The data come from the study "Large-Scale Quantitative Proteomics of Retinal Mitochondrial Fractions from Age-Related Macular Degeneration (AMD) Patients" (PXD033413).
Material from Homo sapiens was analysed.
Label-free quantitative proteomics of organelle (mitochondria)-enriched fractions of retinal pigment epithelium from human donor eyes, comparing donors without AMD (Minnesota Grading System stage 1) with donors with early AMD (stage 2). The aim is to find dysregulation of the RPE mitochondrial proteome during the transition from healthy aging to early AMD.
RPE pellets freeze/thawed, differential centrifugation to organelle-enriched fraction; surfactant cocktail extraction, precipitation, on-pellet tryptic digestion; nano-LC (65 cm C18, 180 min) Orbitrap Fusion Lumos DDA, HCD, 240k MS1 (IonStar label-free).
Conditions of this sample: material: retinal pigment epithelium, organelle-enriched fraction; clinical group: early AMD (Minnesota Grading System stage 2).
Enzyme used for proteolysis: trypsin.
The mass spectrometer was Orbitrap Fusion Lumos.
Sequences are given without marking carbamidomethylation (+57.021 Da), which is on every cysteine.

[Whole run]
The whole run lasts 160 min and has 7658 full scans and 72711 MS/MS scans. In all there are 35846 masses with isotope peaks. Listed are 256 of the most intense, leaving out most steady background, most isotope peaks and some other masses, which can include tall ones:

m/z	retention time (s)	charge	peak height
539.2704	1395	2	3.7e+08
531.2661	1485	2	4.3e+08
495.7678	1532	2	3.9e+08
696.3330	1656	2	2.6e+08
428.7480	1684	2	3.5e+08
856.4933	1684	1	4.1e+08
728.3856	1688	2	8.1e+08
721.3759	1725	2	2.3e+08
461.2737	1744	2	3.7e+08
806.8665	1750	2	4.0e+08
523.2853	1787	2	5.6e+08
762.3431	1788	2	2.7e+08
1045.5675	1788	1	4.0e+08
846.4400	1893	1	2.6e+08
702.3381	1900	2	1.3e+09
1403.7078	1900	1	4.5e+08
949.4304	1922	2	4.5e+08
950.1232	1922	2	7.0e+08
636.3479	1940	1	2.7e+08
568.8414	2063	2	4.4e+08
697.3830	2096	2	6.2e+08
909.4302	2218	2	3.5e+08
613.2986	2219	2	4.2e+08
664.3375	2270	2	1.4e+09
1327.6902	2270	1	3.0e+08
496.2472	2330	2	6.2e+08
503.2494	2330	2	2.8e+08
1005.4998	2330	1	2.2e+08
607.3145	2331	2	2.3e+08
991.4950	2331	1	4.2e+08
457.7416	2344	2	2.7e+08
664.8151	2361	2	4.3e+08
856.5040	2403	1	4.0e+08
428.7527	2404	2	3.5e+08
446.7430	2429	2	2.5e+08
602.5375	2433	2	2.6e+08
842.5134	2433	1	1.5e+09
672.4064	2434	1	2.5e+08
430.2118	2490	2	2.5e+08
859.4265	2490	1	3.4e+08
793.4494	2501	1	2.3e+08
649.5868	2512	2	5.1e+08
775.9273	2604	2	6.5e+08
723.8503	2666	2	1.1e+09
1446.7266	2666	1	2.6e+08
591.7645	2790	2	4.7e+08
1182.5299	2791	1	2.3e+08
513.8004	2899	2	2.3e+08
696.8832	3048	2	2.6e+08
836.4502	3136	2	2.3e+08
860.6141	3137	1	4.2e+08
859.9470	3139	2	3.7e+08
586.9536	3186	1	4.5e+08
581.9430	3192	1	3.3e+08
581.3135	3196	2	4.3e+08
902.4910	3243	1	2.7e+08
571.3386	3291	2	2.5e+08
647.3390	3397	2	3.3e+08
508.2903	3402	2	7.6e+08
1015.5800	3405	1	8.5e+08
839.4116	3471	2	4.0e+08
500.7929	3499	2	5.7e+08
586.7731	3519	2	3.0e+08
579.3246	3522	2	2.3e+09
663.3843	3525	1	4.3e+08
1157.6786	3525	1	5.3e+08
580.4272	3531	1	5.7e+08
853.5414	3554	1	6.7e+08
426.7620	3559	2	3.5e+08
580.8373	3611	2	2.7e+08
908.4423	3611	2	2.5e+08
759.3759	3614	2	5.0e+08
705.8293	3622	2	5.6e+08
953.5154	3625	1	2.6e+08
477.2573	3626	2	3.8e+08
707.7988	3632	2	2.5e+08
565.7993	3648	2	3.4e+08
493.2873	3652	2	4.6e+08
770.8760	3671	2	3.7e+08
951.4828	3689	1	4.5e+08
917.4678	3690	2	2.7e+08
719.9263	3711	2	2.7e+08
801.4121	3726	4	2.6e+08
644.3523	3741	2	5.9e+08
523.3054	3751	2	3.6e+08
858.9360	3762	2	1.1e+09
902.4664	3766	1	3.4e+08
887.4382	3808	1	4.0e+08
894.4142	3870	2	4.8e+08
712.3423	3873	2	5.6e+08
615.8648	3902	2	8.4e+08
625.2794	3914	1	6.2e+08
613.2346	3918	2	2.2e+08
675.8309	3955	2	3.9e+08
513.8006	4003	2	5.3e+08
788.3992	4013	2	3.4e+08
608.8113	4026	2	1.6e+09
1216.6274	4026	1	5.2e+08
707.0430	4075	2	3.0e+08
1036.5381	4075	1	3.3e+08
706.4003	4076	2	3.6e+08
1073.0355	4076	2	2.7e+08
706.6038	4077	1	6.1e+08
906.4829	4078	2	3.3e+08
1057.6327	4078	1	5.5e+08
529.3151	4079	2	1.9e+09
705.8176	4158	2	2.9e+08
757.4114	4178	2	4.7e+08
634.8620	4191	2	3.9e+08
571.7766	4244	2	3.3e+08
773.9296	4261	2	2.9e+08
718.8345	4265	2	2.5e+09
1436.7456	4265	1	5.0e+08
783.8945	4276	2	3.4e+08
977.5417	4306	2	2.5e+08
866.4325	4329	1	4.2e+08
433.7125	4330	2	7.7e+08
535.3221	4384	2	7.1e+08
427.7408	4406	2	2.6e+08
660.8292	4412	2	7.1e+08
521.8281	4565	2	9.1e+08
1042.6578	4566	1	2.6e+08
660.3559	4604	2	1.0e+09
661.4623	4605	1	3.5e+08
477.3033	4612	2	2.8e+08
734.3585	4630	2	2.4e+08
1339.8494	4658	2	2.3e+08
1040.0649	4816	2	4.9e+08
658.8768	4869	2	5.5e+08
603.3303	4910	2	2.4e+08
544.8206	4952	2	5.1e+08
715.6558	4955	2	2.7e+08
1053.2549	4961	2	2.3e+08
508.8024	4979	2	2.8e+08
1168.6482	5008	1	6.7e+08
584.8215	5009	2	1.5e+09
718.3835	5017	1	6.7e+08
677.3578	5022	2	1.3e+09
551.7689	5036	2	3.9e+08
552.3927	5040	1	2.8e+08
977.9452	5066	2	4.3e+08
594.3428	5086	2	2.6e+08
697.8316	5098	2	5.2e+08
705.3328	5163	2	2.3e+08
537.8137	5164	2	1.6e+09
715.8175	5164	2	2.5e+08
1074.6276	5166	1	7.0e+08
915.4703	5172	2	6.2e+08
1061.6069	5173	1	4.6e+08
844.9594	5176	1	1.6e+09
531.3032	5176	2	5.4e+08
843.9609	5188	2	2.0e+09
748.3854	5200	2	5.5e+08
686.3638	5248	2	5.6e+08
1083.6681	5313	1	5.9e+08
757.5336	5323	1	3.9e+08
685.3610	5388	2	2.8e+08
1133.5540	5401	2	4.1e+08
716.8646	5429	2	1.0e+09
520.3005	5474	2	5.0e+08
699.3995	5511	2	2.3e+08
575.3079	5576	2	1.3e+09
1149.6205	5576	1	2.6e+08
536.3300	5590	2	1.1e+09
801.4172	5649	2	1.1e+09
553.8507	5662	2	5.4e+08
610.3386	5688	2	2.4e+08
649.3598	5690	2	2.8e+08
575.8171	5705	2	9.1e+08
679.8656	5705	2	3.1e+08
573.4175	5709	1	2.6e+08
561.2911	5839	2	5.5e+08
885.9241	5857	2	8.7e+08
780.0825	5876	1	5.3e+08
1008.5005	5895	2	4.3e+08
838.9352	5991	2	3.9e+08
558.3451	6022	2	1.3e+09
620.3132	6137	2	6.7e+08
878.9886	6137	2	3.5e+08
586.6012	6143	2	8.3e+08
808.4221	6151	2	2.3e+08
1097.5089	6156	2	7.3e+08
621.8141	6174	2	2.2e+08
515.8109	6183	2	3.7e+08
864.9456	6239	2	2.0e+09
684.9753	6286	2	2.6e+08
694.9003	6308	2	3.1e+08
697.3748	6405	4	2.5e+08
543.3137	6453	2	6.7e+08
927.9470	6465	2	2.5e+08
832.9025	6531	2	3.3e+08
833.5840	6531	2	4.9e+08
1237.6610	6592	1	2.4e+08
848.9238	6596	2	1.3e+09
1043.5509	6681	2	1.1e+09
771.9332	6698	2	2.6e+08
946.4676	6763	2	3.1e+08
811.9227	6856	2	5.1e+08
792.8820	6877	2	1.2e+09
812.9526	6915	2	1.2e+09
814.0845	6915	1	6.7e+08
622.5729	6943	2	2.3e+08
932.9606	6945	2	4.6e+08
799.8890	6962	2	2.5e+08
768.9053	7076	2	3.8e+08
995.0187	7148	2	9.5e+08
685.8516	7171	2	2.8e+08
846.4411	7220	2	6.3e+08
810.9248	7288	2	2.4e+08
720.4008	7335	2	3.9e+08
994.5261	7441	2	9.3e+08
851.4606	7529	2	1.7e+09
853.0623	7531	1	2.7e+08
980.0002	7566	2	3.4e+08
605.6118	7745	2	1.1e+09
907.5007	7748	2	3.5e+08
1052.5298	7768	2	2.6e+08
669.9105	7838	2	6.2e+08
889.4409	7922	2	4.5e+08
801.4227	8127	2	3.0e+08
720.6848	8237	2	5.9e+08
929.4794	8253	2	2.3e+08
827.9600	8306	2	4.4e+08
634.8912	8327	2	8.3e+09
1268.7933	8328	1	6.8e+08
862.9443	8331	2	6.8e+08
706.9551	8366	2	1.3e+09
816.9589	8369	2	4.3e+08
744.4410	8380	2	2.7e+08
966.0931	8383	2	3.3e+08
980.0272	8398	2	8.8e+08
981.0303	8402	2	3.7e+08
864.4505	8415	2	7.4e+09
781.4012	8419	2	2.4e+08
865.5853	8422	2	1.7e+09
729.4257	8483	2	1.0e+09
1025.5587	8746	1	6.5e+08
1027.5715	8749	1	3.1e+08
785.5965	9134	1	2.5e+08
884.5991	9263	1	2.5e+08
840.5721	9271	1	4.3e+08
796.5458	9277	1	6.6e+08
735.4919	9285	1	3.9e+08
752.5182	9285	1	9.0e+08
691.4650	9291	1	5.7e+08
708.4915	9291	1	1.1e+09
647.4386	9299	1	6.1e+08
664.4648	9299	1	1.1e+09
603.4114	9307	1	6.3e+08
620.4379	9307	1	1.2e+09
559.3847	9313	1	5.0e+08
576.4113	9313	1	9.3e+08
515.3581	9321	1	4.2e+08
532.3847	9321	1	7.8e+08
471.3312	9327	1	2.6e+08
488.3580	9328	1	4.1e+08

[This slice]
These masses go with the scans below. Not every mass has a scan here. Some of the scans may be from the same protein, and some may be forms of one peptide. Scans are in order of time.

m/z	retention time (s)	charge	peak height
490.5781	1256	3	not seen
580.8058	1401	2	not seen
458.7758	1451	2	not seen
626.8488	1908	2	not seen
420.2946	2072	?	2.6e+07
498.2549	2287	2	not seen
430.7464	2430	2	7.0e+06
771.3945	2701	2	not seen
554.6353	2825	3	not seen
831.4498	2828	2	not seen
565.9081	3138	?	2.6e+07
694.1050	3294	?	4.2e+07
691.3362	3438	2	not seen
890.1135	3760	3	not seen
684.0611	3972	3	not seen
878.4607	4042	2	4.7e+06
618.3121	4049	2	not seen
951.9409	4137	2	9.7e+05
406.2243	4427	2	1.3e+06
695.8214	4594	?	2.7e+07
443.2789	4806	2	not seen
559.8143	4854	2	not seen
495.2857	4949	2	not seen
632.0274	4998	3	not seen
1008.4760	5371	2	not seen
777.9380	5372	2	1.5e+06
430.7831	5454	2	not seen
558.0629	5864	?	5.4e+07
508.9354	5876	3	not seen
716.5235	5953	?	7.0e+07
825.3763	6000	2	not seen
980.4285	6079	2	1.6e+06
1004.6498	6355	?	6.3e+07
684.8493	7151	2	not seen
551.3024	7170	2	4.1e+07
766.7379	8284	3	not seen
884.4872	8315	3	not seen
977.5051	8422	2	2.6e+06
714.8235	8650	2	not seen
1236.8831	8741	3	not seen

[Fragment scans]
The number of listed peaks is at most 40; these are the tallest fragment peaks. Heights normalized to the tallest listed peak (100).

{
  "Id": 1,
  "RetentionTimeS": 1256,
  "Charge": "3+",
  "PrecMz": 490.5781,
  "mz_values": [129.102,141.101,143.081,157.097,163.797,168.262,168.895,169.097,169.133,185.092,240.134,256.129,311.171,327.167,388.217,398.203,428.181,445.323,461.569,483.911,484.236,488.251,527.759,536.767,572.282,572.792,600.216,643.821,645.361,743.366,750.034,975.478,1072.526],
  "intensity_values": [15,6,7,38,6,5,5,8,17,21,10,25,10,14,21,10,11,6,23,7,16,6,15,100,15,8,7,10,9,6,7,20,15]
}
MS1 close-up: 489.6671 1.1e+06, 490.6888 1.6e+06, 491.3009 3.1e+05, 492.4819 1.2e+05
Ions assigned:
y4 388.217
y6 +EK 645.361
y10 975.478
y11 +P 1072.526
y11++ 536.767
y12++ +A 572.282
y15+++ +PAA 461.569
b2 +SP 185.092
b3 +A 256.129
b4 +A 327.167
b5 +A 398.203
y1-H2O 129.102
y7-NH3 743.366
y11-H2O++ 527.759
a2 157.097
int. PA-CO 141.101
int. AA 143.081
int. PA 169.097
int. PAA 240.134
int. PAAA 311.171
Possible peptides:
1. SPAAAPGGTDEKPSGK - probable, 90%

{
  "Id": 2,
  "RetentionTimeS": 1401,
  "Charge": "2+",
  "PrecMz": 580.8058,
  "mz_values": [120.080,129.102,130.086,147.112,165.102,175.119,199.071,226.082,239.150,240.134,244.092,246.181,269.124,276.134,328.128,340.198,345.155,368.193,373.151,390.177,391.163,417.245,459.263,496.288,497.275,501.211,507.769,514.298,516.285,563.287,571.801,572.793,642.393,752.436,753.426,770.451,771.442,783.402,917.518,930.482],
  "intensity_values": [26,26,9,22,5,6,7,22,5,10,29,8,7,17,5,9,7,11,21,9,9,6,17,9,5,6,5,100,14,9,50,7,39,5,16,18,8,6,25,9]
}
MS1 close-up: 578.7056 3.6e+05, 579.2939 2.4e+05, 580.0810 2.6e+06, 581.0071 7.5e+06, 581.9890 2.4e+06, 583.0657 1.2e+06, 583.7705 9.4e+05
Ions assigned:
y1 +K 147.112
y2 +V 246.181
y4 +GN 417.245
y5 +P 514.298
y6 +K 642.393
y7 +Q 770.451
y8 +F 917.518
y8++ 459.263
y9++ +N 516.285
b2 +EN 244.092
b3 +F 391.163
y1-H2O 129.102
y1-NH3 130.086
y5-NH3 497.275
y7-NH3 753.426
y9-NH3++ 507.769
b2-H2O 226.082
b3-H2O 373.151
b4-H2O 501.211
p-H2O++ 571.801
int. PGN 269.124
int. FQ 276.134
int. PGNV 368.193
int. NFQ 390.177
immonium F 120.080
Possible peptides:
1. ENFQKPGNVK - confident, 99%

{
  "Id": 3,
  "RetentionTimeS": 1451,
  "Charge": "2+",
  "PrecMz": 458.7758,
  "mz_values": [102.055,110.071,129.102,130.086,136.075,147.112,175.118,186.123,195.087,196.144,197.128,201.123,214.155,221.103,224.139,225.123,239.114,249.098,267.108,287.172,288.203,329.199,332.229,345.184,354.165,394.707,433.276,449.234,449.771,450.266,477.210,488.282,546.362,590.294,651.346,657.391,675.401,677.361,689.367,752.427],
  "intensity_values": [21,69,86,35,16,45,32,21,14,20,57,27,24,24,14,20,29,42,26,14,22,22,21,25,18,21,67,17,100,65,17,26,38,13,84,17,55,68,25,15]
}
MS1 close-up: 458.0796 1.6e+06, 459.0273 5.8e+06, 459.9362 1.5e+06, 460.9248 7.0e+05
Ions assigned:
y1 +K 147.112
y3 +GK 332.229
y4 +T 433.276
y5 +I 546.362
y6 +E 675.401
y1-H2O 129.102
y1-NH3 130.086
y6-H2O 657.391
y6-H2O++ 329.199
b2-H2O 224.139
b2-NH3 225.123
b3-NH3 354.165
b7-H2O 752.427
a2 214.155
p-H2O++ 449.771
p-NH3++ 450.266
int. GK 186.123
int. TGK 287.172
immonium E 102.055
Possible peptides:
1. QLEITGKK - confident, 99%

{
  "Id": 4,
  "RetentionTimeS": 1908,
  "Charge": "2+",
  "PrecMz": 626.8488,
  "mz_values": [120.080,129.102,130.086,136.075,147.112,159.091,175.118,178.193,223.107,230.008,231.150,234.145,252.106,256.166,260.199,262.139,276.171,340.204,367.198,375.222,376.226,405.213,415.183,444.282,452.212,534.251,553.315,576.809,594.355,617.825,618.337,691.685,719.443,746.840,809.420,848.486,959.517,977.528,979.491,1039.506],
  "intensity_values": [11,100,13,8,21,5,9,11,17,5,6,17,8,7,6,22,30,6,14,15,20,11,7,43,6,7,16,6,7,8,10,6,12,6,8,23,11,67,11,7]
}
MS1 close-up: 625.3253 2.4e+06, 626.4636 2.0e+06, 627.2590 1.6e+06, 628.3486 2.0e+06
Ions assigned:
y1 +K 147.112
y2 +S 234.145
y4 +PL 444.282
y6 +FK 719.443
y7 +E 848.486
y8 +E 977.528
y9++ +K 553.315
b2 +FK 276.171
b3 +E 405.213
b4 +E 534.251
b6 +FK 809.420
y1-H2O 129.102
y1-NH3 130.086
y8-H2O 959.517
p-NH3++ 618.337
immonium F 120.080
Possible peptides:
1. FKEEFKPLSK - confident, 99%

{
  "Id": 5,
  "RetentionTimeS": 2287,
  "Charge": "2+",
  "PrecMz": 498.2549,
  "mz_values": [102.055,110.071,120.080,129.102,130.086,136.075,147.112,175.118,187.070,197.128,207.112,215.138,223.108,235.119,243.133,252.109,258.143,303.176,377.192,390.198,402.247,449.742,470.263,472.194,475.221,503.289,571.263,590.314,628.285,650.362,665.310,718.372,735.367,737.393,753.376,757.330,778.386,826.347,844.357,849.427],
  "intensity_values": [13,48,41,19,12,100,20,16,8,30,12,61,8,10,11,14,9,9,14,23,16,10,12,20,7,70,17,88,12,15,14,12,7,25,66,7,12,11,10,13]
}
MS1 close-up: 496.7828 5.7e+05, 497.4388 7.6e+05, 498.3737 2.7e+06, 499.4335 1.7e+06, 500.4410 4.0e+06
Ions assigned:
y1 +K 147.112
y3 +NE 390.198
y5 +SL 590.314
y6 +Y 753.376
y6++ 377.192
b2 +EL 243.133
y1-H2O 129.102
y1-NH3 130.086
y2-H2O 258.143
y6-H2O 735.367
y7-NH3 849.427
b4-H2O 475.221
a1 102.055
a2 215.138
immonium Y 136.075
Possible peptides:
1. ELYSLNEK - confident, 99%

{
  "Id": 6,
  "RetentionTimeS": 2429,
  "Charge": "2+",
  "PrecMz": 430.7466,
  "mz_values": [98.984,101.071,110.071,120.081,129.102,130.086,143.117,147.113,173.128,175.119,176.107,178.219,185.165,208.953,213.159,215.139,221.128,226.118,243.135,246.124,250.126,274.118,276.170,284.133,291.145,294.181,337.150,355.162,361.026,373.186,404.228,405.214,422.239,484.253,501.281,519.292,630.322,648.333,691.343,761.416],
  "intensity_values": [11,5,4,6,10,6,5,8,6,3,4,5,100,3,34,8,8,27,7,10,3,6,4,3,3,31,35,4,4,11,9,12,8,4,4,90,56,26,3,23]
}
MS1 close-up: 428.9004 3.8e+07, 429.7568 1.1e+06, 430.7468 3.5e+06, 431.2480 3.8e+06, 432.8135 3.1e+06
Ions assigned:
y1 +K 147.113
y2 +F 294.181
y3 +Q 422.239
y4 +P 519.292
y5 +E 648.333
y6 +L 761.416
b2 +VL 213.159
y1-H2O 129.102
y1-NH3 130.086
y2-H2O 276.170
y3-H2O 404.228
y3-NH3 405.214
y4-H2O 501.281
y5-H2O 630.322
a2 185.165
int. LE-CO 215.139
int. PQ 226.118
int. LE 243.135
int. EPQ-H2O 337.150
int. EPQ 355.162
int. PQF 373.186
immonium Q 101.071
immonium F 120.081
Possible peptides:
1. VLEPQFK - confident, 99%

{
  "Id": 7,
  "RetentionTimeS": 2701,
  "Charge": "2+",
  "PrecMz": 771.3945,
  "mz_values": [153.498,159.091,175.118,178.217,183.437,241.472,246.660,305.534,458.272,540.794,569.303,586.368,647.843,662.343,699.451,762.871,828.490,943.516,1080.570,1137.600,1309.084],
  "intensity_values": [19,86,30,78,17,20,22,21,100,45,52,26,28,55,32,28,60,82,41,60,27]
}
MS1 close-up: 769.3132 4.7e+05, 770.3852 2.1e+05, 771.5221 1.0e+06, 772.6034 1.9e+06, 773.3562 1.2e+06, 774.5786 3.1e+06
Ions assigned:
y1 +R 175.118
y4 +PVS 458.272
y5 +K 586.368
y6 +L 699.451
y7 +E 828.490
y8 +D 943.516
y9 +H 1080.570
y9++ 540.794
y10 +G 1137.600
y10++ 569.303
y11++ +W 662.343
immonium W 159.091
Possible peptides:
1. FAWGHDELKPVSR - confident, 99%

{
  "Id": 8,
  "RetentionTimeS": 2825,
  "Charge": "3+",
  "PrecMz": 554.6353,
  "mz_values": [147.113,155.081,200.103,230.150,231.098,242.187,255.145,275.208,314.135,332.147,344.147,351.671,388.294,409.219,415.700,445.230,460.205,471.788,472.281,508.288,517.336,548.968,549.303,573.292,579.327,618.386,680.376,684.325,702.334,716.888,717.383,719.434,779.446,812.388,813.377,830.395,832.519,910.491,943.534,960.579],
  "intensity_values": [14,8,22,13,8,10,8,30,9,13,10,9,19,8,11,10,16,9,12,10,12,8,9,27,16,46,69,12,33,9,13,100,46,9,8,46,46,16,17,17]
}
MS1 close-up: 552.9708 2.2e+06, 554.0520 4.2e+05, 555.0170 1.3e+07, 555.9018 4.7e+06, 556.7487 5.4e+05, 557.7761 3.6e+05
Ions assigned:
y1 +K 147.113
y2 +K 275.208
y3 +I 388.294
y4 +E 517.336
y5 +T 618.386
y6 +T 719.434
y7 +L 832.519
y8 +Q 960.579
y12++ 716.888
b2 +TK 230.150
b4 +DD 460.205
b5 +L 573.292
b6 +E 702.334
b6++ 351.671
b7 +Q 830.395
b7++ 415.700
y8-H2O++ 471.788
y8-NH3++ 472.281
b6-H2O 684.325
b7-H2O 812.388
p-NH3+++ 548.968
int. TE 231.098
int. IK 242.187
int. TTE-H2O 314.135
int. TTE 332.147
int. DDL 344.147
int. LTTE 445.230
p-NH3+++ isotope 549.303
y12++ isotope 717.383
Possible peptides:
1. TKDDLEQLTTEIKK - confident, 99%
Apparently also in the isolation window: GAAMVTAVAYR/2 at m/z 555.29, with b3 200.103, y3 409.219, y4 508.288, y5 579.327, y6 680.376, y7 779.446, y8 910.491

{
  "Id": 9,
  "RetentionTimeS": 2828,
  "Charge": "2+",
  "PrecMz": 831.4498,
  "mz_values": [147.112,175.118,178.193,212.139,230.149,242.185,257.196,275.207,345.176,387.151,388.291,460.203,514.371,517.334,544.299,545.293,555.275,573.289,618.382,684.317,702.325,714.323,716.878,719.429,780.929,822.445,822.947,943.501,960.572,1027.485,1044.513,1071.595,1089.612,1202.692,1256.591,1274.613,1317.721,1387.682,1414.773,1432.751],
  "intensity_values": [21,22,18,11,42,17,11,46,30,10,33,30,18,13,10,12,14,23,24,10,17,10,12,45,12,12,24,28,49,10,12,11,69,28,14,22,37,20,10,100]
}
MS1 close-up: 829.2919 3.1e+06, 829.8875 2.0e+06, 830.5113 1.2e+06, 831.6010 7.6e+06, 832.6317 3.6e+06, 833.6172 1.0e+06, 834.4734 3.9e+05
The same neutral mass as scan 8, in a different charge state and at about the same time. The peaks in common include scan 8's y1, y2, y3, y4, y5, y6, y8 and y12++.
Ions assigned:
y1 +K 147.112
y2 +K 275.207
y3 +I 388.291
y4 +E 517.334
y5 +T 618.382
y6 +T 719.429
y8 +QL 960.572
y9 +E 1089.612
y10 +L 1202.692
y11 +D 1317.721
y12 +D 1432.751
y12++ 716.878
y13++ +K 780.929
b2 +TK 230.149
b3 +D 345.176
b4 +D 460.203
b5 +L 573.289
b6 +E 702.325
b9 +QLT 1044.513
b11 +TE 1274.613
b12 +I 1387.682
y2-H2O 257.196
y9-H2O 1071.595
b2-H2O 212.139
b5-H2O 555.275
b6-H2O 684.317
b9-NH3 1027.485
b11-H2O 1256.591
a5 545.293
p-H2O++ 822.445
int. IK 242.185
Possible peptides:
1. TKDDLEQLTTEIKK - confident, 99%

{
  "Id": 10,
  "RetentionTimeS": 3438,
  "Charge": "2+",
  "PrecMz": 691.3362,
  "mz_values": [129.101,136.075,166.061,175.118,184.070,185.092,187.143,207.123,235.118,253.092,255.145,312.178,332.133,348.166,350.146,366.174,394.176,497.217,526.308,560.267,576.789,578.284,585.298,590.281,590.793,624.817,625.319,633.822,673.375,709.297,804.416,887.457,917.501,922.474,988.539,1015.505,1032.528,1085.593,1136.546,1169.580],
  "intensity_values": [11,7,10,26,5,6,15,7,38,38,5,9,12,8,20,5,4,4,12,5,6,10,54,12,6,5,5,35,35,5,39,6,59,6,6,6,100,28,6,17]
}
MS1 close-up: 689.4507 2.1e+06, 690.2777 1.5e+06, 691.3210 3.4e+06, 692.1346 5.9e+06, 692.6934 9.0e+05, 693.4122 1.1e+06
Ions assigned:
y1 +R 175.118
y2 +H 312.178
y4 +TI 526.308
y5 +F 673.375
y6 +M 804.416
y7 +L 917.501
y8 +D 1032.528
y9 +H 1169.580
y9++ 585.298
y10++ +P 633.822
b3 +DPH 350.146
b6 +DLM 709.297
y8-NH3 1015.505
y9-NH3++ 576.789
y10-H2O++ 624.817
b3-H2O 332.133
a2 185.092
int. PH-CO 207.123
int. PH 235.118
int. HD 253.092
int. HDL 366.174
int. HDLM 497.217
y10-H2O++ isotope 625.319
Possible peptides:
1. DPHDLMFTIHR - confident, 99%

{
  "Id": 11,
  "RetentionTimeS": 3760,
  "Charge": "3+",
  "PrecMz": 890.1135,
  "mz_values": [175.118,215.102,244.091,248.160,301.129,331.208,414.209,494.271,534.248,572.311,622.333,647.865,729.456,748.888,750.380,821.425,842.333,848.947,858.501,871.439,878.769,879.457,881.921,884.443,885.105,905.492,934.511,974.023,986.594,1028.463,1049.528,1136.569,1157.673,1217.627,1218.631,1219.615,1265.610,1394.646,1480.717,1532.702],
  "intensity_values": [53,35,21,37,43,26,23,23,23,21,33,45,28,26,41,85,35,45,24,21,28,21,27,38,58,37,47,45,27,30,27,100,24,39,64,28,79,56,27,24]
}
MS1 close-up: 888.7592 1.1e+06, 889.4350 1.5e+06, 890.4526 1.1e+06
Ions assigned:
y1 +R 175.118
y6 729.456
y7 +E 858.501
y8 +K 986.594
y10 +GN 1157.673
y11++ +H 647.865
y13++ +SD 748.888
y15++ +SL 848.947
y16++ +L 905.492
y17++ +H 974.023
b2 +QD 244.091
b7-NH3 842.333
p-NH3+++ 884.443
Possible peptides:
1. QDTYDVHLSLSDHGNKEQLTVIR - confident, 99%
Apparently also in the isolation window: VDATEESDLAQQYGVR/2 at m/z 890.92, with b2 215.102, y3 331.208, y4 494.271, y5 622.333, y7 821.425, y8 934.511, y9 1049.528, y10 1136.569, y11 1265.610, y12 1394.646

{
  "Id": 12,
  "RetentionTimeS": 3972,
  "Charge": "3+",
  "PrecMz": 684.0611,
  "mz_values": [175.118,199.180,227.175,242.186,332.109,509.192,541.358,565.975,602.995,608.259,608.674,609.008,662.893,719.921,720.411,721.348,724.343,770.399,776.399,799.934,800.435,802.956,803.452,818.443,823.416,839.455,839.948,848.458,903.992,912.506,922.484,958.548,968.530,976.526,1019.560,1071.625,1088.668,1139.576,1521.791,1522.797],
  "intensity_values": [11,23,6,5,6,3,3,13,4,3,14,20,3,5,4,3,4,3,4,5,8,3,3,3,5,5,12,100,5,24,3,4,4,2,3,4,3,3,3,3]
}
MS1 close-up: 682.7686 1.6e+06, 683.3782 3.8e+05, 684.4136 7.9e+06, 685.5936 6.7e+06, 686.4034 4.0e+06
Ions assigned:
y1 +R 175.118
y4 +PIR 541.358
y9 1088.668
y11++ +HV 662.893
y12++ +N 719.921
y13++ +C 799.934
y14++ +P 848.458
y14+++ 565.975
y15++ +K 912.506
y15+++ 608.674
b2 +II 227.175
y8-NH3 958.548
y9-NH3 1071.625
y14-H2O++ 839.455
y14-NH3++ 839.948
y15-NH3++ 903.992
a2 199.180
int. IK 242.186
int. PCNH 509.192
int. PCNHV 608.259
int. PCNHVL 721.348
y15+++ isotope 609.008
y13++ isotope 800.435
Possible peptides:
1. IIKPCNHVLSLSFPIRR - confident, 99%

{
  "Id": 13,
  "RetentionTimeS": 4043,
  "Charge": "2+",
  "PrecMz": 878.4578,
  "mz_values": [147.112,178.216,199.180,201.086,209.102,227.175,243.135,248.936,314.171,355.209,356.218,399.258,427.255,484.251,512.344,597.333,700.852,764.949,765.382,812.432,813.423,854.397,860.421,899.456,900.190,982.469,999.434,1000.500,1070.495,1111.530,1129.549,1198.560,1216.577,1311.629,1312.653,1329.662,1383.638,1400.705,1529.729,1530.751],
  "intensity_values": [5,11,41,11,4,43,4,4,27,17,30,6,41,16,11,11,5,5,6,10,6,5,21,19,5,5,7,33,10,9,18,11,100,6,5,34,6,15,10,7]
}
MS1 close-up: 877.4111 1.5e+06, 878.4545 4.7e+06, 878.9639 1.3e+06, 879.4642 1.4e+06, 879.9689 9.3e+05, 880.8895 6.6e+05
Ions assigned:
y1 +K 147.112
y3 +HA 355.209
y4 +E 484.251
y5 +L 597.333
y7 +SQ 812.432
y8 +S 899.456
y9 +T 1000.500
y10 +E 1129.549
y11 +S 1216.577
y12 +I 1329.662
y13 +A 1400.705
y13++ 700.852
y14 +E 1529.729
y14++ 765.382
b2 +LL 227.175
b3 +E 356.218
b4 +A 427.255
y10-H2O 1111.530
y11-H2O 1198.560
y12-NH3 1312.653
a2 199.180
a4 399.258
int. EA 201.086
int. HA 209.102
int. LE 243.135
int. LEA 314.171
Possible peptides:
1. LLEAISETSSQLEHAK - confident, 99%

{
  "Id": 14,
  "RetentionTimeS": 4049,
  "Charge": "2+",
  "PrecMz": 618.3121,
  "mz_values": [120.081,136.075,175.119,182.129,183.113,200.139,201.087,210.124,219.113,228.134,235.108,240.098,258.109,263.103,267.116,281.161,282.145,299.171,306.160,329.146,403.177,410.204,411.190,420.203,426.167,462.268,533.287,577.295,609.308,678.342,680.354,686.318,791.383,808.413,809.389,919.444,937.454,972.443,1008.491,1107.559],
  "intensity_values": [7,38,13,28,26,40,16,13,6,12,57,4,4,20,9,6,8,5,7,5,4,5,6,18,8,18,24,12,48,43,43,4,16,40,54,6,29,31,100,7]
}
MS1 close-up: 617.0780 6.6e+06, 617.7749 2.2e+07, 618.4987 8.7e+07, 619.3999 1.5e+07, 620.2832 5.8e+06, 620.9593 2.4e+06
Ions assigned:
y1 +R 175.119
y2 +M 306.160
y3 +N 420.203
y4 +L 533.287
y5 +F 680.354
y6 +Q 808.413
y7 +E 937.454
y8 +A 1008.491
y9 +V 1107.559
b2 +QV 228.134
b3 +A 299.171
y3-NH3 403.177
y6-NH3 791.383
y7-H2O 919.444
b2-H2O 210.124
b3-H2O 281.161
b3-NH3 282.145
b4-H2O 410.204
b4-NH3 411.190
b6-NH3 686.318
a2 200.139
p-H2O++ 609.308
int. AE 201.087
int. EQ-H2O 240.098
int. EQ 258.109
int. AEQ 329.146
immonium F 120.081
Possible peptides:
1. QVAEQFLNMR - confident, 99%

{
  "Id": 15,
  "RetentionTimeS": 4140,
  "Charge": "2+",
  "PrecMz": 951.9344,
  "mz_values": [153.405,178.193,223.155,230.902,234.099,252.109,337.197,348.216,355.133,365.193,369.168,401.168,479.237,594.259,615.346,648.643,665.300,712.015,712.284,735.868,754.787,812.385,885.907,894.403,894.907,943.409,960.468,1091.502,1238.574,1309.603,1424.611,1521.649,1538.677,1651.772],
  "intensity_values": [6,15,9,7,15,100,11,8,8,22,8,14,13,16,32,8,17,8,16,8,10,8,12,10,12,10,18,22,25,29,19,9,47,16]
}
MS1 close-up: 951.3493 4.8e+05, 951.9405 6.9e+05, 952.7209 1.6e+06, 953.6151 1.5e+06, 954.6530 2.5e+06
Ions assigned:
y5 615.346
y8 +TED 960.468
y9 +M 1091.502
y10 +F 1238.574
y11 +A 1309.603
y13 +ND 1538.677
y14 +I 1651.772
y15++ +H 894.907
b3 +GGH 252.109
b4 +I 365.193
b5 +N 479.237
b6 +D 594.259
b7 +A 665.300
b9 +FM 943.409
b16++ 894.403
y13-NH3 1521.649
b3-H2O 234.099
a4 337.197
Possible peptides:
1. GGHINDAFMTEDERLTP - confident, 99%

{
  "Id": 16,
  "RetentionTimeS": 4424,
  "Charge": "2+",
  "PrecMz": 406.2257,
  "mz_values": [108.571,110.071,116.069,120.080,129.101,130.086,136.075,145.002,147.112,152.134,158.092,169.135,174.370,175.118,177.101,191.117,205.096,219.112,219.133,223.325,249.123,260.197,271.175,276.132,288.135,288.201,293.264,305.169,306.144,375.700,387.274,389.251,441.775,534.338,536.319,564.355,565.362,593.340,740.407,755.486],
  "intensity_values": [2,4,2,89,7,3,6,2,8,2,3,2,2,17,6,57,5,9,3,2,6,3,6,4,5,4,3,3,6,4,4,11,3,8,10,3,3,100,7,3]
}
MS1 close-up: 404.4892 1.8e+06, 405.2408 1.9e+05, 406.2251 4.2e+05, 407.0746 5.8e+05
Ions assigned:
y1 +R 175.118
y2 +L 288.201
y3 +T 389.251
y4 +F 536.319
y5 +G 593.340
y6 +F 740.407
b2 +AF 219.112
b3 +G 276.132
y1-NH3 158.092
y2-NH3 271.175
a2 191.117
int. FG-CO 177.101
int. FG 205.096
int. FT 249.123
int. GFT-H2O 288.135
int. GFT 306.144
immonium F 120.080
Possible peptides:
1. AFGFTLR - confident, 99%

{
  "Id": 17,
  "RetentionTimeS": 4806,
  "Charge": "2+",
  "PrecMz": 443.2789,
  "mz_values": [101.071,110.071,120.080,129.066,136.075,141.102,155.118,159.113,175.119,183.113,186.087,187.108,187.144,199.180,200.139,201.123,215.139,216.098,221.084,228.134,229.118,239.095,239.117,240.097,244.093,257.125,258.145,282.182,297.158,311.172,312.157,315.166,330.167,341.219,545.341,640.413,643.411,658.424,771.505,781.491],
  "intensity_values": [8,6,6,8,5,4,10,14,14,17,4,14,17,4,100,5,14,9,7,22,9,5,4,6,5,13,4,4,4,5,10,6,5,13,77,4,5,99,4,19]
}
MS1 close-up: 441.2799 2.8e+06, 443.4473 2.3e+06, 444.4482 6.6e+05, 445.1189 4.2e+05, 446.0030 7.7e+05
Ions assigned:
y1 +R 175.119
y5 545.341
y6 +L 658.424
y7 +L 771.505
b2 +NL 228.134
b3 +L 341.219
y6-H2O 640.413
a2 200.139
int. LT-CO 187.144
int. LT 215.139
Possible peptides:
1. NLLTGLVR - probable, 85%
2. NLIKELR - unlikely, 10%
The fragments do not clearly separate these candidates.

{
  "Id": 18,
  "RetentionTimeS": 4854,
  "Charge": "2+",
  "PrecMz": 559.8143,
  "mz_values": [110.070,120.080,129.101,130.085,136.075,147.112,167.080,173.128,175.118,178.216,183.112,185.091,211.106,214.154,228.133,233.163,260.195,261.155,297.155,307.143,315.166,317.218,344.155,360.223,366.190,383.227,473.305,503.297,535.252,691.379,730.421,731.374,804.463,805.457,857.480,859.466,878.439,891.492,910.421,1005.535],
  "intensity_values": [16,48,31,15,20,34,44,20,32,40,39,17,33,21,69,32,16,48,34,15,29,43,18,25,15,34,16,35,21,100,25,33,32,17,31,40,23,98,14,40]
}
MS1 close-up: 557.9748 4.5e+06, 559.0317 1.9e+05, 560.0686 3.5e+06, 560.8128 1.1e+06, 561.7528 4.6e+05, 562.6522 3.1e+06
Ions assigned:
y1 +K 147.112
y2 +N 261.155
y3 +V 360.223
y4 +L 473.305
y6 +MS 691.379
y7 +L 804.463
y8 +S 891.492
y9 +N 1005.535
b2 +LN 228.133
b3 +S 315.166
y1-H2O 129.101
y1-NH3 130.085
b2-NH3 211.106
b3-H2O 297.155
Possible peptides:
1. LNSLMSLVNK - confident, 99%

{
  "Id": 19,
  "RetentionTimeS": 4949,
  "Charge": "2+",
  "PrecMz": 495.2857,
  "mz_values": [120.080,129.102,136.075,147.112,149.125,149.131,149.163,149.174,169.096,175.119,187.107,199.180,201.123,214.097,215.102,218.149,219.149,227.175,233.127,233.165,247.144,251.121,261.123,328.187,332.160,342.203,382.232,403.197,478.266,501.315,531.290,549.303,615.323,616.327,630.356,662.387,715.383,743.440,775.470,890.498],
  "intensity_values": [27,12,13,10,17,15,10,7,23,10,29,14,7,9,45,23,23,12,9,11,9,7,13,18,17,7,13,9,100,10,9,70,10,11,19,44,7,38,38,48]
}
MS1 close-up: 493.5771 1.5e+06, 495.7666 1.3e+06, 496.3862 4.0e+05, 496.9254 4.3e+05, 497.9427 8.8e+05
Ions assigned:
y1 +K 147.112
y2 +A 218.149
y4 +PY 478.266
y5 +A 549.303
y6 +L 662.387
y7 +L 775.470
y8 +D 890.498
b2 +VD 215.102
b3 +L 328.187
y1-H2O 129.102
y2-NH3 201.123
a2 187.107
int. AP 169.096
int. LL-CO 199.180
int. LL 227.175
int. PY-CO 233.127
int. PY 261.123
int. APY 332.160
int. DLL 342.203
int. APYA 403.197
immonium Y 136.075
Possible peptides:
1. VDLLAPYAK - confident, 99%

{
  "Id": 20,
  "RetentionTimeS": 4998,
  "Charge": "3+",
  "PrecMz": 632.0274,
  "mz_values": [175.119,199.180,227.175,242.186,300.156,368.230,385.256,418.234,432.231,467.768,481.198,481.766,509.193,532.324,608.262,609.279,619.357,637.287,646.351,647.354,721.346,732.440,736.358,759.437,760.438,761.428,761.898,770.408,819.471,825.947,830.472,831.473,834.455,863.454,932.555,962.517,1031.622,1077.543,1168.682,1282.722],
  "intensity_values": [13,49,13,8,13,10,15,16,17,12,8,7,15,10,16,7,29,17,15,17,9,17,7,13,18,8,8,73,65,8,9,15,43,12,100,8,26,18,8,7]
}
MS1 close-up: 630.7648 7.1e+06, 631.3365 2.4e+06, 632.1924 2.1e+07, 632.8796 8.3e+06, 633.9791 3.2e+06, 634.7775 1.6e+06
Compared with scan 12, the neutral mass is about 156.10 Da lighter. Recurring here: that scan's b2 and y1. Shifted by that mass, divided by the ion's charge: scan 12's y4 to 385.256 (y3 here), y9 to 932.555 (y8 here), y14++ to 770.408 (y13++ here), y15++ to 834.455 (y14++ here).
Ions assigned:
y1 +R 175.119
y3 +PI 385.256
y4 +F 532.324
y5 +S 619.357
y6 +L 732.440
y7 +S 819.471
y8 +L 932.555
y9 +V 1031.622
y10 +H 1168.682
y11 +N 1282.722
y13++ +PC 770.408
y14++ +K 834.455
b2 +II 227.175
b7 863.454
b7++ 432.231
b8 +V 962.517
b8++ 481.766
y3-NH3 368.230
y13-NH3++ 761.898
y14-NH3++ 825.947
a2 199.180
int. IK 242.186
int. PCNH 509.193
int. PCNHV 608.262
int. PCNHVL 721.346
Possible peptides:
1. IIKPCNHVLSLSFPIR - confident, 99%
Apparently also in the isolation window: LADMALALESAR/2 at m/z 630.83, with b3 300.156, y6 646.351, y7 759.437, y8 830.472

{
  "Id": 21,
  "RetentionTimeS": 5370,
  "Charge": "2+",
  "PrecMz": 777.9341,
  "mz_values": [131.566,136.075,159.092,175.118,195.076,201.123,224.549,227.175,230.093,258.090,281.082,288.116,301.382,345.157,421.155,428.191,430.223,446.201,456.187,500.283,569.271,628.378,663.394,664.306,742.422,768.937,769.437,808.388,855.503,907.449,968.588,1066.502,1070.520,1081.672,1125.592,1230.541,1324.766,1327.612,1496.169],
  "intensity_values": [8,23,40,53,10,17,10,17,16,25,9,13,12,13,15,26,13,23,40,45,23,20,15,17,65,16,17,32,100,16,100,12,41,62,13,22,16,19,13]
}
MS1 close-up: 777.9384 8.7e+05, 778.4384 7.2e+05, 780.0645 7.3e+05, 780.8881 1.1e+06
Ions assigned:
y1 +R 175.118
y4 +PLD 500.283
y5 +K 628.378
y6 +N 742.422
y7 +L 855.503
y8 +L 968.588
y9 +L 1081.672
y11 +GW 1324.766
b3 +ETG 288.116
b4-H2O 456.187
b5-H2O 569.271
p-H2O++ 768.937
int. LL 227.175
int. TGW 345.157
immonium W 159.092
p-H2O++ isotope 769.437
Possible peptides:
1. ETGWLLLNKPLDR - confident, 99%
Apparently also in the isolation window: EVPCYVFDEELR/2 at m/z 778.36, with y6 808.388, y7 907.449, y8 1070.520, y9 1230.541

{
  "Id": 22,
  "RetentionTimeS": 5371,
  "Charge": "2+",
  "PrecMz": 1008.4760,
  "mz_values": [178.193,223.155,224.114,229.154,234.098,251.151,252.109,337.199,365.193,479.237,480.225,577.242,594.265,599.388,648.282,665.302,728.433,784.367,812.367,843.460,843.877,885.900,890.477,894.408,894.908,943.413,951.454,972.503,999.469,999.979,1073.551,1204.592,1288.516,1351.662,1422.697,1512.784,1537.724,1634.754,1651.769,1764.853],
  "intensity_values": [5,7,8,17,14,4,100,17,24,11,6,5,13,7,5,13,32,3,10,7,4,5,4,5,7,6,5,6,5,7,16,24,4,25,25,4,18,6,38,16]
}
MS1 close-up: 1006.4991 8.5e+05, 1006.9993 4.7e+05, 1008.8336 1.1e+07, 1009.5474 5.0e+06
Relative to scan 15, the neutral mass is about 113.08 Da heavier. The peaks in common include that scan's b3, b4, b5, b6, b7, b9 and b16++. Shifted by that mass: that scan's y5 to 728.433 (y6 here), y8 to 1073.551 (y9 here), y9 to 1204.592 (y10 here), y10 to 1351.662 (y11 here), y11 to 1422.697 (y12 here).
Ions assigned:
y2 +PL 229.154
y5 +RLT 599.388
y6 +E 728.433
y7 +D 843.460
y8 +E 972.503
y9 +T 1073.551
y10 +M 1204.592
y11 +F 1351.662
y12 +A 1422.697
y13 +D 1537.724
y14 +N 1651.769
y15 +I 1764.853
y16++ +H 951.454
b3 +GGH 252.109
b4 +I 365.193
b5 +N 479.237
b6 +D 594.265
b7 +A 665.302
b8 +F 812.367
b9 +M 943.413
b15++ 843.877
b16++ +T 894.408
y14-NH3 1634.754
b3-H2O 234.098
b6-NH3 577.242
b7-NH3 648.282
b16-NH3++ 885.900
a3 224.114
a4 337.199
p-H2O++ 999.469
int. HI-CO 223.155
int. HI 251.151
int. HIND 480.225
b16++ isotope 894.908
p-H2O++ isotope 999.979
Possible peptides:
1. GGHINDAFMTEDERLTPL - confident, 99%

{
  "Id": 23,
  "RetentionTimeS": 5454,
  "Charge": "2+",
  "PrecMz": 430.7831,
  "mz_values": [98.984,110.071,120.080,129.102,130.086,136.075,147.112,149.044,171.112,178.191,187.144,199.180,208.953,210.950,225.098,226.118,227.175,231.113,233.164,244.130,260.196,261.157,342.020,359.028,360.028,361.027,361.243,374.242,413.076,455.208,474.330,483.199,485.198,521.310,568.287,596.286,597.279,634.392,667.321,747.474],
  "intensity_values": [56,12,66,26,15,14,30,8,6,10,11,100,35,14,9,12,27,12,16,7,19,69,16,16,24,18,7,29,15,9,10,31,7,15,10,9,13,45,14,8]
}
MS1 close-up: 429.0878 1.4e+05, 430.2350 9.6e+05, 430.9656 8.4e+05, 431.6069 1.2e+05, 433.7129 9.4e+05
Ions assigned:
y1 +K 147.112
y2 +N 261.157
y3 +L 374.242
y4 +F 521.310
y5 +L 634.392
y6 +I 747.474
b2 +LI 227.175
y1-H2O 129.102
y1-NH3 130.086
y2-NH3 244.130
a2 199.180
immonium F 120.080
Possible peptides:
1. LILFLNK - possible, 50%
2. IILFLNK - possible, 50%
Leucine and isoleucine cannot be told apart here.

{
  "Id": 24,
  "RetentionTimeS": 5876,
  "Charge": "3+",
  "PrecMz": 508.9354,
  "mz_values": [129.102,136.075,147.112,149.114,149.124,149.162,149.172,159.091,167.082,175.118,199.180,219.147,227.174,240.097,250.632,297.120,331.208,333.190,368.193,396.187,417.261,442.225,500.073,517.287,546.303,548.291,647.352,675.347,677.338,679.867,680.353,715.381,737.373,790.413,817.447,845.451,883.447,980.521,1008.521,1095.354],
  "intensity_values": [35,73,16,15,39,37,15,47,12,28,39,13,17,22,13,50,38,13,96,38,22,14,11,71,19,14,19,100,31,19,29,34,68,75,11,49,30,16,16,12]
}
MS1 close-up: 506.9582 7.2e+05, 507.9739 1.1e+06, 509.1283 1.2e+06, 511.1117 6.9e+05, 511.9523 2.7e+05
Ions assigned:
y1 +R 175.118
y3 +GV 331.208
y4 +W 517.287
y5 +Y 680.353
y6 +G 737.373
b3 +RFL 417.261
b4 +E 546.303
b5 +E 675.347
b7 +LG 845.451
b8 +Y 1008.521
y4-NH3++ 250.632
a5 647.352
a8 980.521
immonium Y 136.075
immonium W 159.091
Possible peptides:
1. RFLEELGYWGVR - confident, 99%

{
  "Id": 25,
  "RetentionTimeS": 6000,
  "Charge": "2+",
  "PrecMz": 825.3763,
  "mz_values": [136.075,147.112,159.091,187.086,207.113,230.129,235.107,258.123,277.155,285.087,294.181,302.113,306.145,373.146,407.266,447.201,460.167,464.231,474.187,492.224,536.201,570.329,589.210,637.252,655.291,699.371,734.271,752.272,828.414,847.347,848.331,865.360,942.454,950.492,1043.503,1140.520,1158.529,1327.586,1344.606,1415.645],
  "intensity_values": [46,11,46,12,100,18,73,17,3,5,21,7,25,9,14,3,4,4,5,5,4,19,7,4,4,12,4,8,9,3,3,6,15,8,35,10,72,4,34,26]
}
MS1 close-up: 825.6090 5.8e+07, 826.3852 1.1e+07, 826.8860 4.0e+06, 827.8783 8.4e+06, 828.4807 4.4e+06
Ions assigned:
y1 +K 147.112
y2 +F 294.181
y3 +L 407.266
y4 +Y 570.329
y5 +E 699.371
y6 +E 828.414
y7 +N 942.454
y8 +T 1043.503
y9 +D 1158.529
y10 +W 1344.606
y11 +A 1415.645
b2 +AY 235.107
b3 +A 306.145
b4 +W 492.224
y2-NH3 277.155
y9-H2O 1140.520
y10-NH3 1327.586
a2 207.113
a4 464.231
int. AW-CO 230.129
int. AW 258.123
int. WD 302.113
int. DTNE 460.167
int. NEEY 536.201
immonium Y 136.075
immonium W 159.091
Possible peptides:
1. AYAWDTNEEYLFK - confident, 99%

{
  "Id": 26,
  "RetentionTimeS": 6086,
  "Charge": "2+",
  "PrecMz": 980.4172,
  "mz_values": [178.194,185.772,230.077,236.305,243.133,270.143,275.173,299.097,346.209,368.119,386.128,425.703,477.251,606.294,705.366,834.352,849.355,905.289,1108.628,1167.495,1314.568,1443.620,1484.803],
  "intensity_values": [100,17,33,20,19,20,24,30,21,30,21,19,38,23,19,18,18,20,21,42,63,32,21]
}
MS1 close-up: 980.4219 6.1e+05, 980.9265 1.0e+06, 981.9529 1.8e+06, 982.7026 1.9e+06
Ions assigned:
y2 +QK 275.173
y3 +A 346.209
y4 +M 477.251
y5 +E 606.294
y6 +V 705.366
y10 1167.495
y11 +F 1314.568
y12 +E 1443.620
b2 +DN 230.077
b3-H2O 299.097
b4-H2O 386.128
int. LE 243.133
Possible peptides:
1. DNSSLEFDSEMVEMAQK - confident, 99%

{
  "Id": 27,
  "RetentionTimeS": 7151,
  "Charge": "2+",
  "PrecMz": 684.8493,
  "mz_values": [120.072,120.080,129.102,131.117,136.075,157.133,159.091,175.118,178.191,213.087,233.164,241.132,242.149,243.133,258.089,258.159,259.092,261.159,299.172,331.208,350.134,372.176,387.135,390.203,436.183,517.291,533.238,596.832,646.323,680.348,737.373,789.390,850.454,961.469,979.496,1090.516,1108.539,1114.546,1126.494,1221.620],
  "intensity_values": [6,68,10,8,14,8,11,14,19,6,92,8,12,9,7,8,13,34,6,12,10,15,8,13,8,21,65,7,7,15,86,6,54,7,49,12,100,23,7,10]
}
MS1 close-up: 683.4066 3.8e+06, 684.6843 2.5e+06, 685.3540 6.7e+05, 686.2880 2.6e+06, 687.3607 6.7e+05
Compared with scan 24, the neutral mass is about 156.10 Da lighter. Recurring here: that scan's y1, y3, y4, y5 and y6. Shifted by that mass: scan 24's b3 to 261.159 (b2 here), b4 to 390.203 (b3 here).
Ions assigned:
y1 +R 175.118
y3 +GV 331.208
y4 +W 517.291
y5 +Y 680.348
y6 +G 737.373
y7 +L 850.454
y8 +E 979.496
y9 +E 1108.539
y10 +L 1221.620
b2 +FL 261.159
b3 +E 390.203
a2 233.164
int. LE 243.133
int. EE 259.092
int. LEE 372.176
immonium F 120.080
immonium Y 136.075
immonium W 159.091
Possible peptides:
1. FLEELGYWGVR - confident, 99%

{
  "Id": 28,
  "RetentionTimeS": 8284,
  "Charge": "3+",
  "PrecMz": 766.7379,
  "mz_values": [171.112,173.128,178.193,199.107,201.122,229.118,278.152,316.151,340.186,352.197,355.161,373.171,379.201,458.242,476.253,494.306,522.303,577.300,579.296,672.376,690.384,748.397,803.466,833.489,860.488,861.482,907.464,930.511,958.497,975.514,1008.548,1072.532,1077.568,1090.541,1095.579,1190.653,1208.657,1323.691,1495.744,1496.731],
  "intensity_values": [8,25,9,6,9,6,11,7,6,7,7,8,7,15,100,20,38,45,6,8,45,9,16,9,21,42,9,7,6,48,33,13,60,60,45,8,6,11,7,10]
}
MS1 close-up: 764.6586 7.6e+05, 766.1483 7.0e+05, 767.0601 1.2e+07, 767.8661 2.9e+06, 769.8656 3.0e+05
Ions assigned: -
Possible peptides: unknown

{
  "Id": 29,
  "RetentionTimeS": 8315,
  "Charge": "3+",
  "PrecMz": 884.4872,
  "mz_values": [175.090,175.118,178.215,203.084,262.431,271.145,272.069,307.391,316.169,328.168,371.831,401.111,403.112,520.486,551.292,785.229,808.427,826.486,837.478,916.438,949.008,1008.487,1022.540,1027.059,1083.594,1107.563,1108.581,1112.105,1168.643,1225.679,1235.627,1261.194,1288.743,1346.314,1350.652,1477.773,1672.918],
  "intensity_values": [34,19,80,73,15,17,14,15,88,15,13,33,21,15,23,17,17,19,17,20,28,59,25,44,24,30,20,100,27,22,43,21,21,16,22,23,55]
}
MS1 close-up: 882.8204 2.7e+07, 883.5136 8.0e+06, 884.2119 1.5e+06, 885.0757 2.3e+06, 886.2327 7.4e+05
Relative to scan 14, this peptide measures about 1415.83 Da heavier. Shared peaks include scan 14's y1, y8 and y9.
Ions assigned:
y1 +R 175.118
y8 1008.487
y9 +V 1107.563
y10 +Q 1235.627
y14 1672.918
y16++ +SH 949.008
y18++ +GV 1027.059
y19++ +L 1083.594
y20++ +G 1112.105
y21++ +I 1168.643
b2 +MA 203.084
b3 +L 316.169
b13 1288.743
a2 175.090
Possible peptides:
1. MALIGLGVSHPVLKQVAEQFLNMR - confident, 99%

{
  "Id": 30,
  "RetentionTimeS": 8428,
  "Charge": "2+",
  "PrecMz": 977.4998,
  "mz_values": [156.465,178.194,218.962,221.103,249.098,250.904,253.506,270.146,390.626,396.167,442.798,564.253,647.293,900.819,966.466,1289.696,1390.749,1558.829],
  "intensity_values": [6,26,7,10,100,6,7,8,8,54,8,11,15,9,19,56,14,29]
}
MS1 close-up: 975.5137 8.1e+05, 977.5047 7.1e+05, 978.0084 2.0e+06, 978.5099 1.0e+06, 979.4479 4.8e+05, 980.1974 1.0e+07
Ions assigned:
y8 966.466
y11 +PLL 1289.696
y12 +T 1390.749
y14 +PA 1558.829
b2 +[Gln->pyro-Glu]-QH 249.098
b3 +F 396.167
b5 +PA 564.253
b6-H2O 647.293
a2 221.103
int. PAT 270.146
Possible peptides:
1. [Gln->pyro-Glu]-QHFPATPLLDYALEVEK - probable, 90%

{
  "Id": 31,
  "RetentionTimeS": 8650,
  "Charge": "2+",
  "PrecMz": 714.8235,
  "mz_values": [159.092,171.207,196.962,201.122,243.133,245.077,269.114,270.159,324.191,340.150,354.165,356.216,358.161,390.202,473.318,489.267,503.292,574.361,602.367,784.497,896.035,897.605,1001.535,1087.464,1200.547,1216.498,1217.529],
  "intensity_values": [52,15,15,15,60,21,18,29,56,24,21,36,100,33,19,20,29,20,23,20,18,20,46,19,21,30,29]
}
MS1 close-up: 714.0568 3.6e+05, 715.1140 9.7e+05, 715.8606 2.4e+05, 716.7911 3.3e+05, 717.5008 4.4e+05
Ions assigned: -
Possible peptides: no confident match

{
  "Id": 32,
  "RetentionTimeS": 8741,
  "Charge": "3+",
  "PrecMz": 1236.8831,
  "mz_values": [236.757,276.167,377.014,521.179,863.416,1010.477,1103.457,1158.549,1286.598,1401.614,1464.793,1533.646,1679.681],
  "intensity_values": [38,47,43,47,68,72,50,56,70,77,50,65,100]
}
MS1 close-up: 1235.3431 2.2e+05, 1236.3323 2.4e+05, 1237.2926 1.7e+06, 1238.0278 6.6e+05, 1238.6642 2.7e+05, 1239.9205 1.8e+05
Ions assigned:
y2 +TR 276.167
y7 863.416
y8 +F 1010.477
y10 +EF 1286.598
y11 +D 1401.614
b10 1103.457
Possible peptides:
1. QLTQDDDTDAVEIAIDNTAFMDEFFSEIEETR - possible, 60%

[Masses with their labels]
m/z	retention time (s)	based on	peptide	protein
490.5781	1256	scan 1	SPAAAPGGTDEKPSGK	PSMD2
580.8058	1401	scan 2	ENFQKPGNVK	APOO
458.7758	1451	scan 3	QLEITGKK	STX3
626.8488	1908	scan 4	FKEEFKPLSK	AKAP9
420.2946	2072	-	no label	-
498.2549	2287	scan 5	ELYSLNEK	MCUR1
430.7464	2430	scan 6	VLEPQFK	GALNT11
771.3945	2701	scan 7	FAWGHDELKPVSR	MAN1B1
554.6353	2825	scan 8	TKDDLEQLTTEIKK	STX3
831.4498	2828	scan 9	TKDDLEQLTTEIKK	STX3
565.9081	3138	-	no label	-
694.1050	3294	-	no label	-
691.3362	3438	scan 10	DPHDLMFTIHR	CDH3
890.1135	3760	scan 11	QDTYDVHLSLSDHGNKEQLTVIR	CDH3
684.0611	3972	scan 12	IIKPCNHVLSLSFPIRR	GLUD1 (or a close relative)
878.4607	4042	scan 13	LLEAISETSSQLEHAK	AKAP9
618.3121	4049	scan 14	QVAEQFLNMR	UQCRC2
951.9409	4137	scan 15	GGHINDAFMTEDERLTP	CLTRN
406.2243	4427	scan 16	AFGFTLR	KCNV2
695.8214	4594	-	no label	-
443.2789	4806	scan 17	NLLTGLVR	MRPL17
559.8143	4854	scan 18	LNSLMSLVNK	PSMD12
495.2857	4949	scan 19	VDLLAPYAK	ATP5F1B
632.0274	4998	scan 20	IIKPCNHVLSLSFPIR	GLUD1 (or a close relative)
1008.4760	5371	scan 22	GGHINDAFMTEDERLTPL	CLTRN
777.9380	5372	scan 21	ETGWLLLNKPLDR	CDH3
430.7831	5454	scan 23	LILFLNK (I or L uncertain)	DNAJC13 (or a close relative)
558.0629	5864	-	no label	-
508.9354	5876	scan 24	RFLEELGYWGVR	KCNV2
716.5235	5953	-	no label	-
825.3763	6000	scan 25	AYAWDTNEEYLFK	CLTRN
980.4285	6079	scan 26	DNSSLEFDSEMVEMAQK	BBS4
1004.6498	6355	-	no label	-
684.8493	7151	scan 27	FLEELGYWGVR	KCNV2
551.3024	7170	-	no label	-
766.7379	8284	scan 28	no label	-
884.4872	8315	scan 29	MALIGLGVSHPVLKQVAEQFLNMR	UQCRC2
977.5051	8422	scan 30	[Gln->pyro-Glu]-QHFPATPLLDYALEVEK	ACLY
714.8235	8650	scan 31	no label	-
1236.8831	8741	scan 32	QLTQDDDTDAVEIAIDNTAFMDEFFSEIEETR (uncertain)	STX3, if the peptide is right

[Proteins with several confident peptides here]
- Scans 3, 8 and 9: 2 peptides of Syntaxin-3 (STX3, Q13277). These scans cover residues 73-86 and 152-159 of its 289 residues. Scan 32 may belong here too.
- Scans 4 and 13: 2 peptides of A-kinase anchor protein 9 (AKAP9, Q99996). These scans cover residues 1510-1519 and 1857-1872 of its 3907 residues.
- Scans 10, 11 and 21: 3 peptides of Cadherin-3 (CDH3, P22223). These scans cover residues 163-175, 264-274 and 612-634 of its 829 residues.
- Scans 12 and 20: 2 peptides of Glutamate dehydrogenase 1, mitochondrial (GLUD1, P00367). These scans cover residues 108-124 of its 558 residues. Each could also come from a close relative.
- Scans 14 and 29: 2 peptides of Cytochrome b-c1 complex subunit 2, mitochondrial (UQCRC2, P22695). These scans cover residues 218-241 of its 453 residues.
- Scans 15, 22 and 25: 3 peptides of Collectrin (CLTRN, Q9HBJ8). These scans cover residues 39-51 and 205-222 of its 222 residues.
- Scans 16, 24 and 27: 3 peptides of Potassium voltage-gated channel subfamily V member 2 (KCNV2, Q8TDN2). These scans cover residues 180-191 and 399-405 of its 545 residues.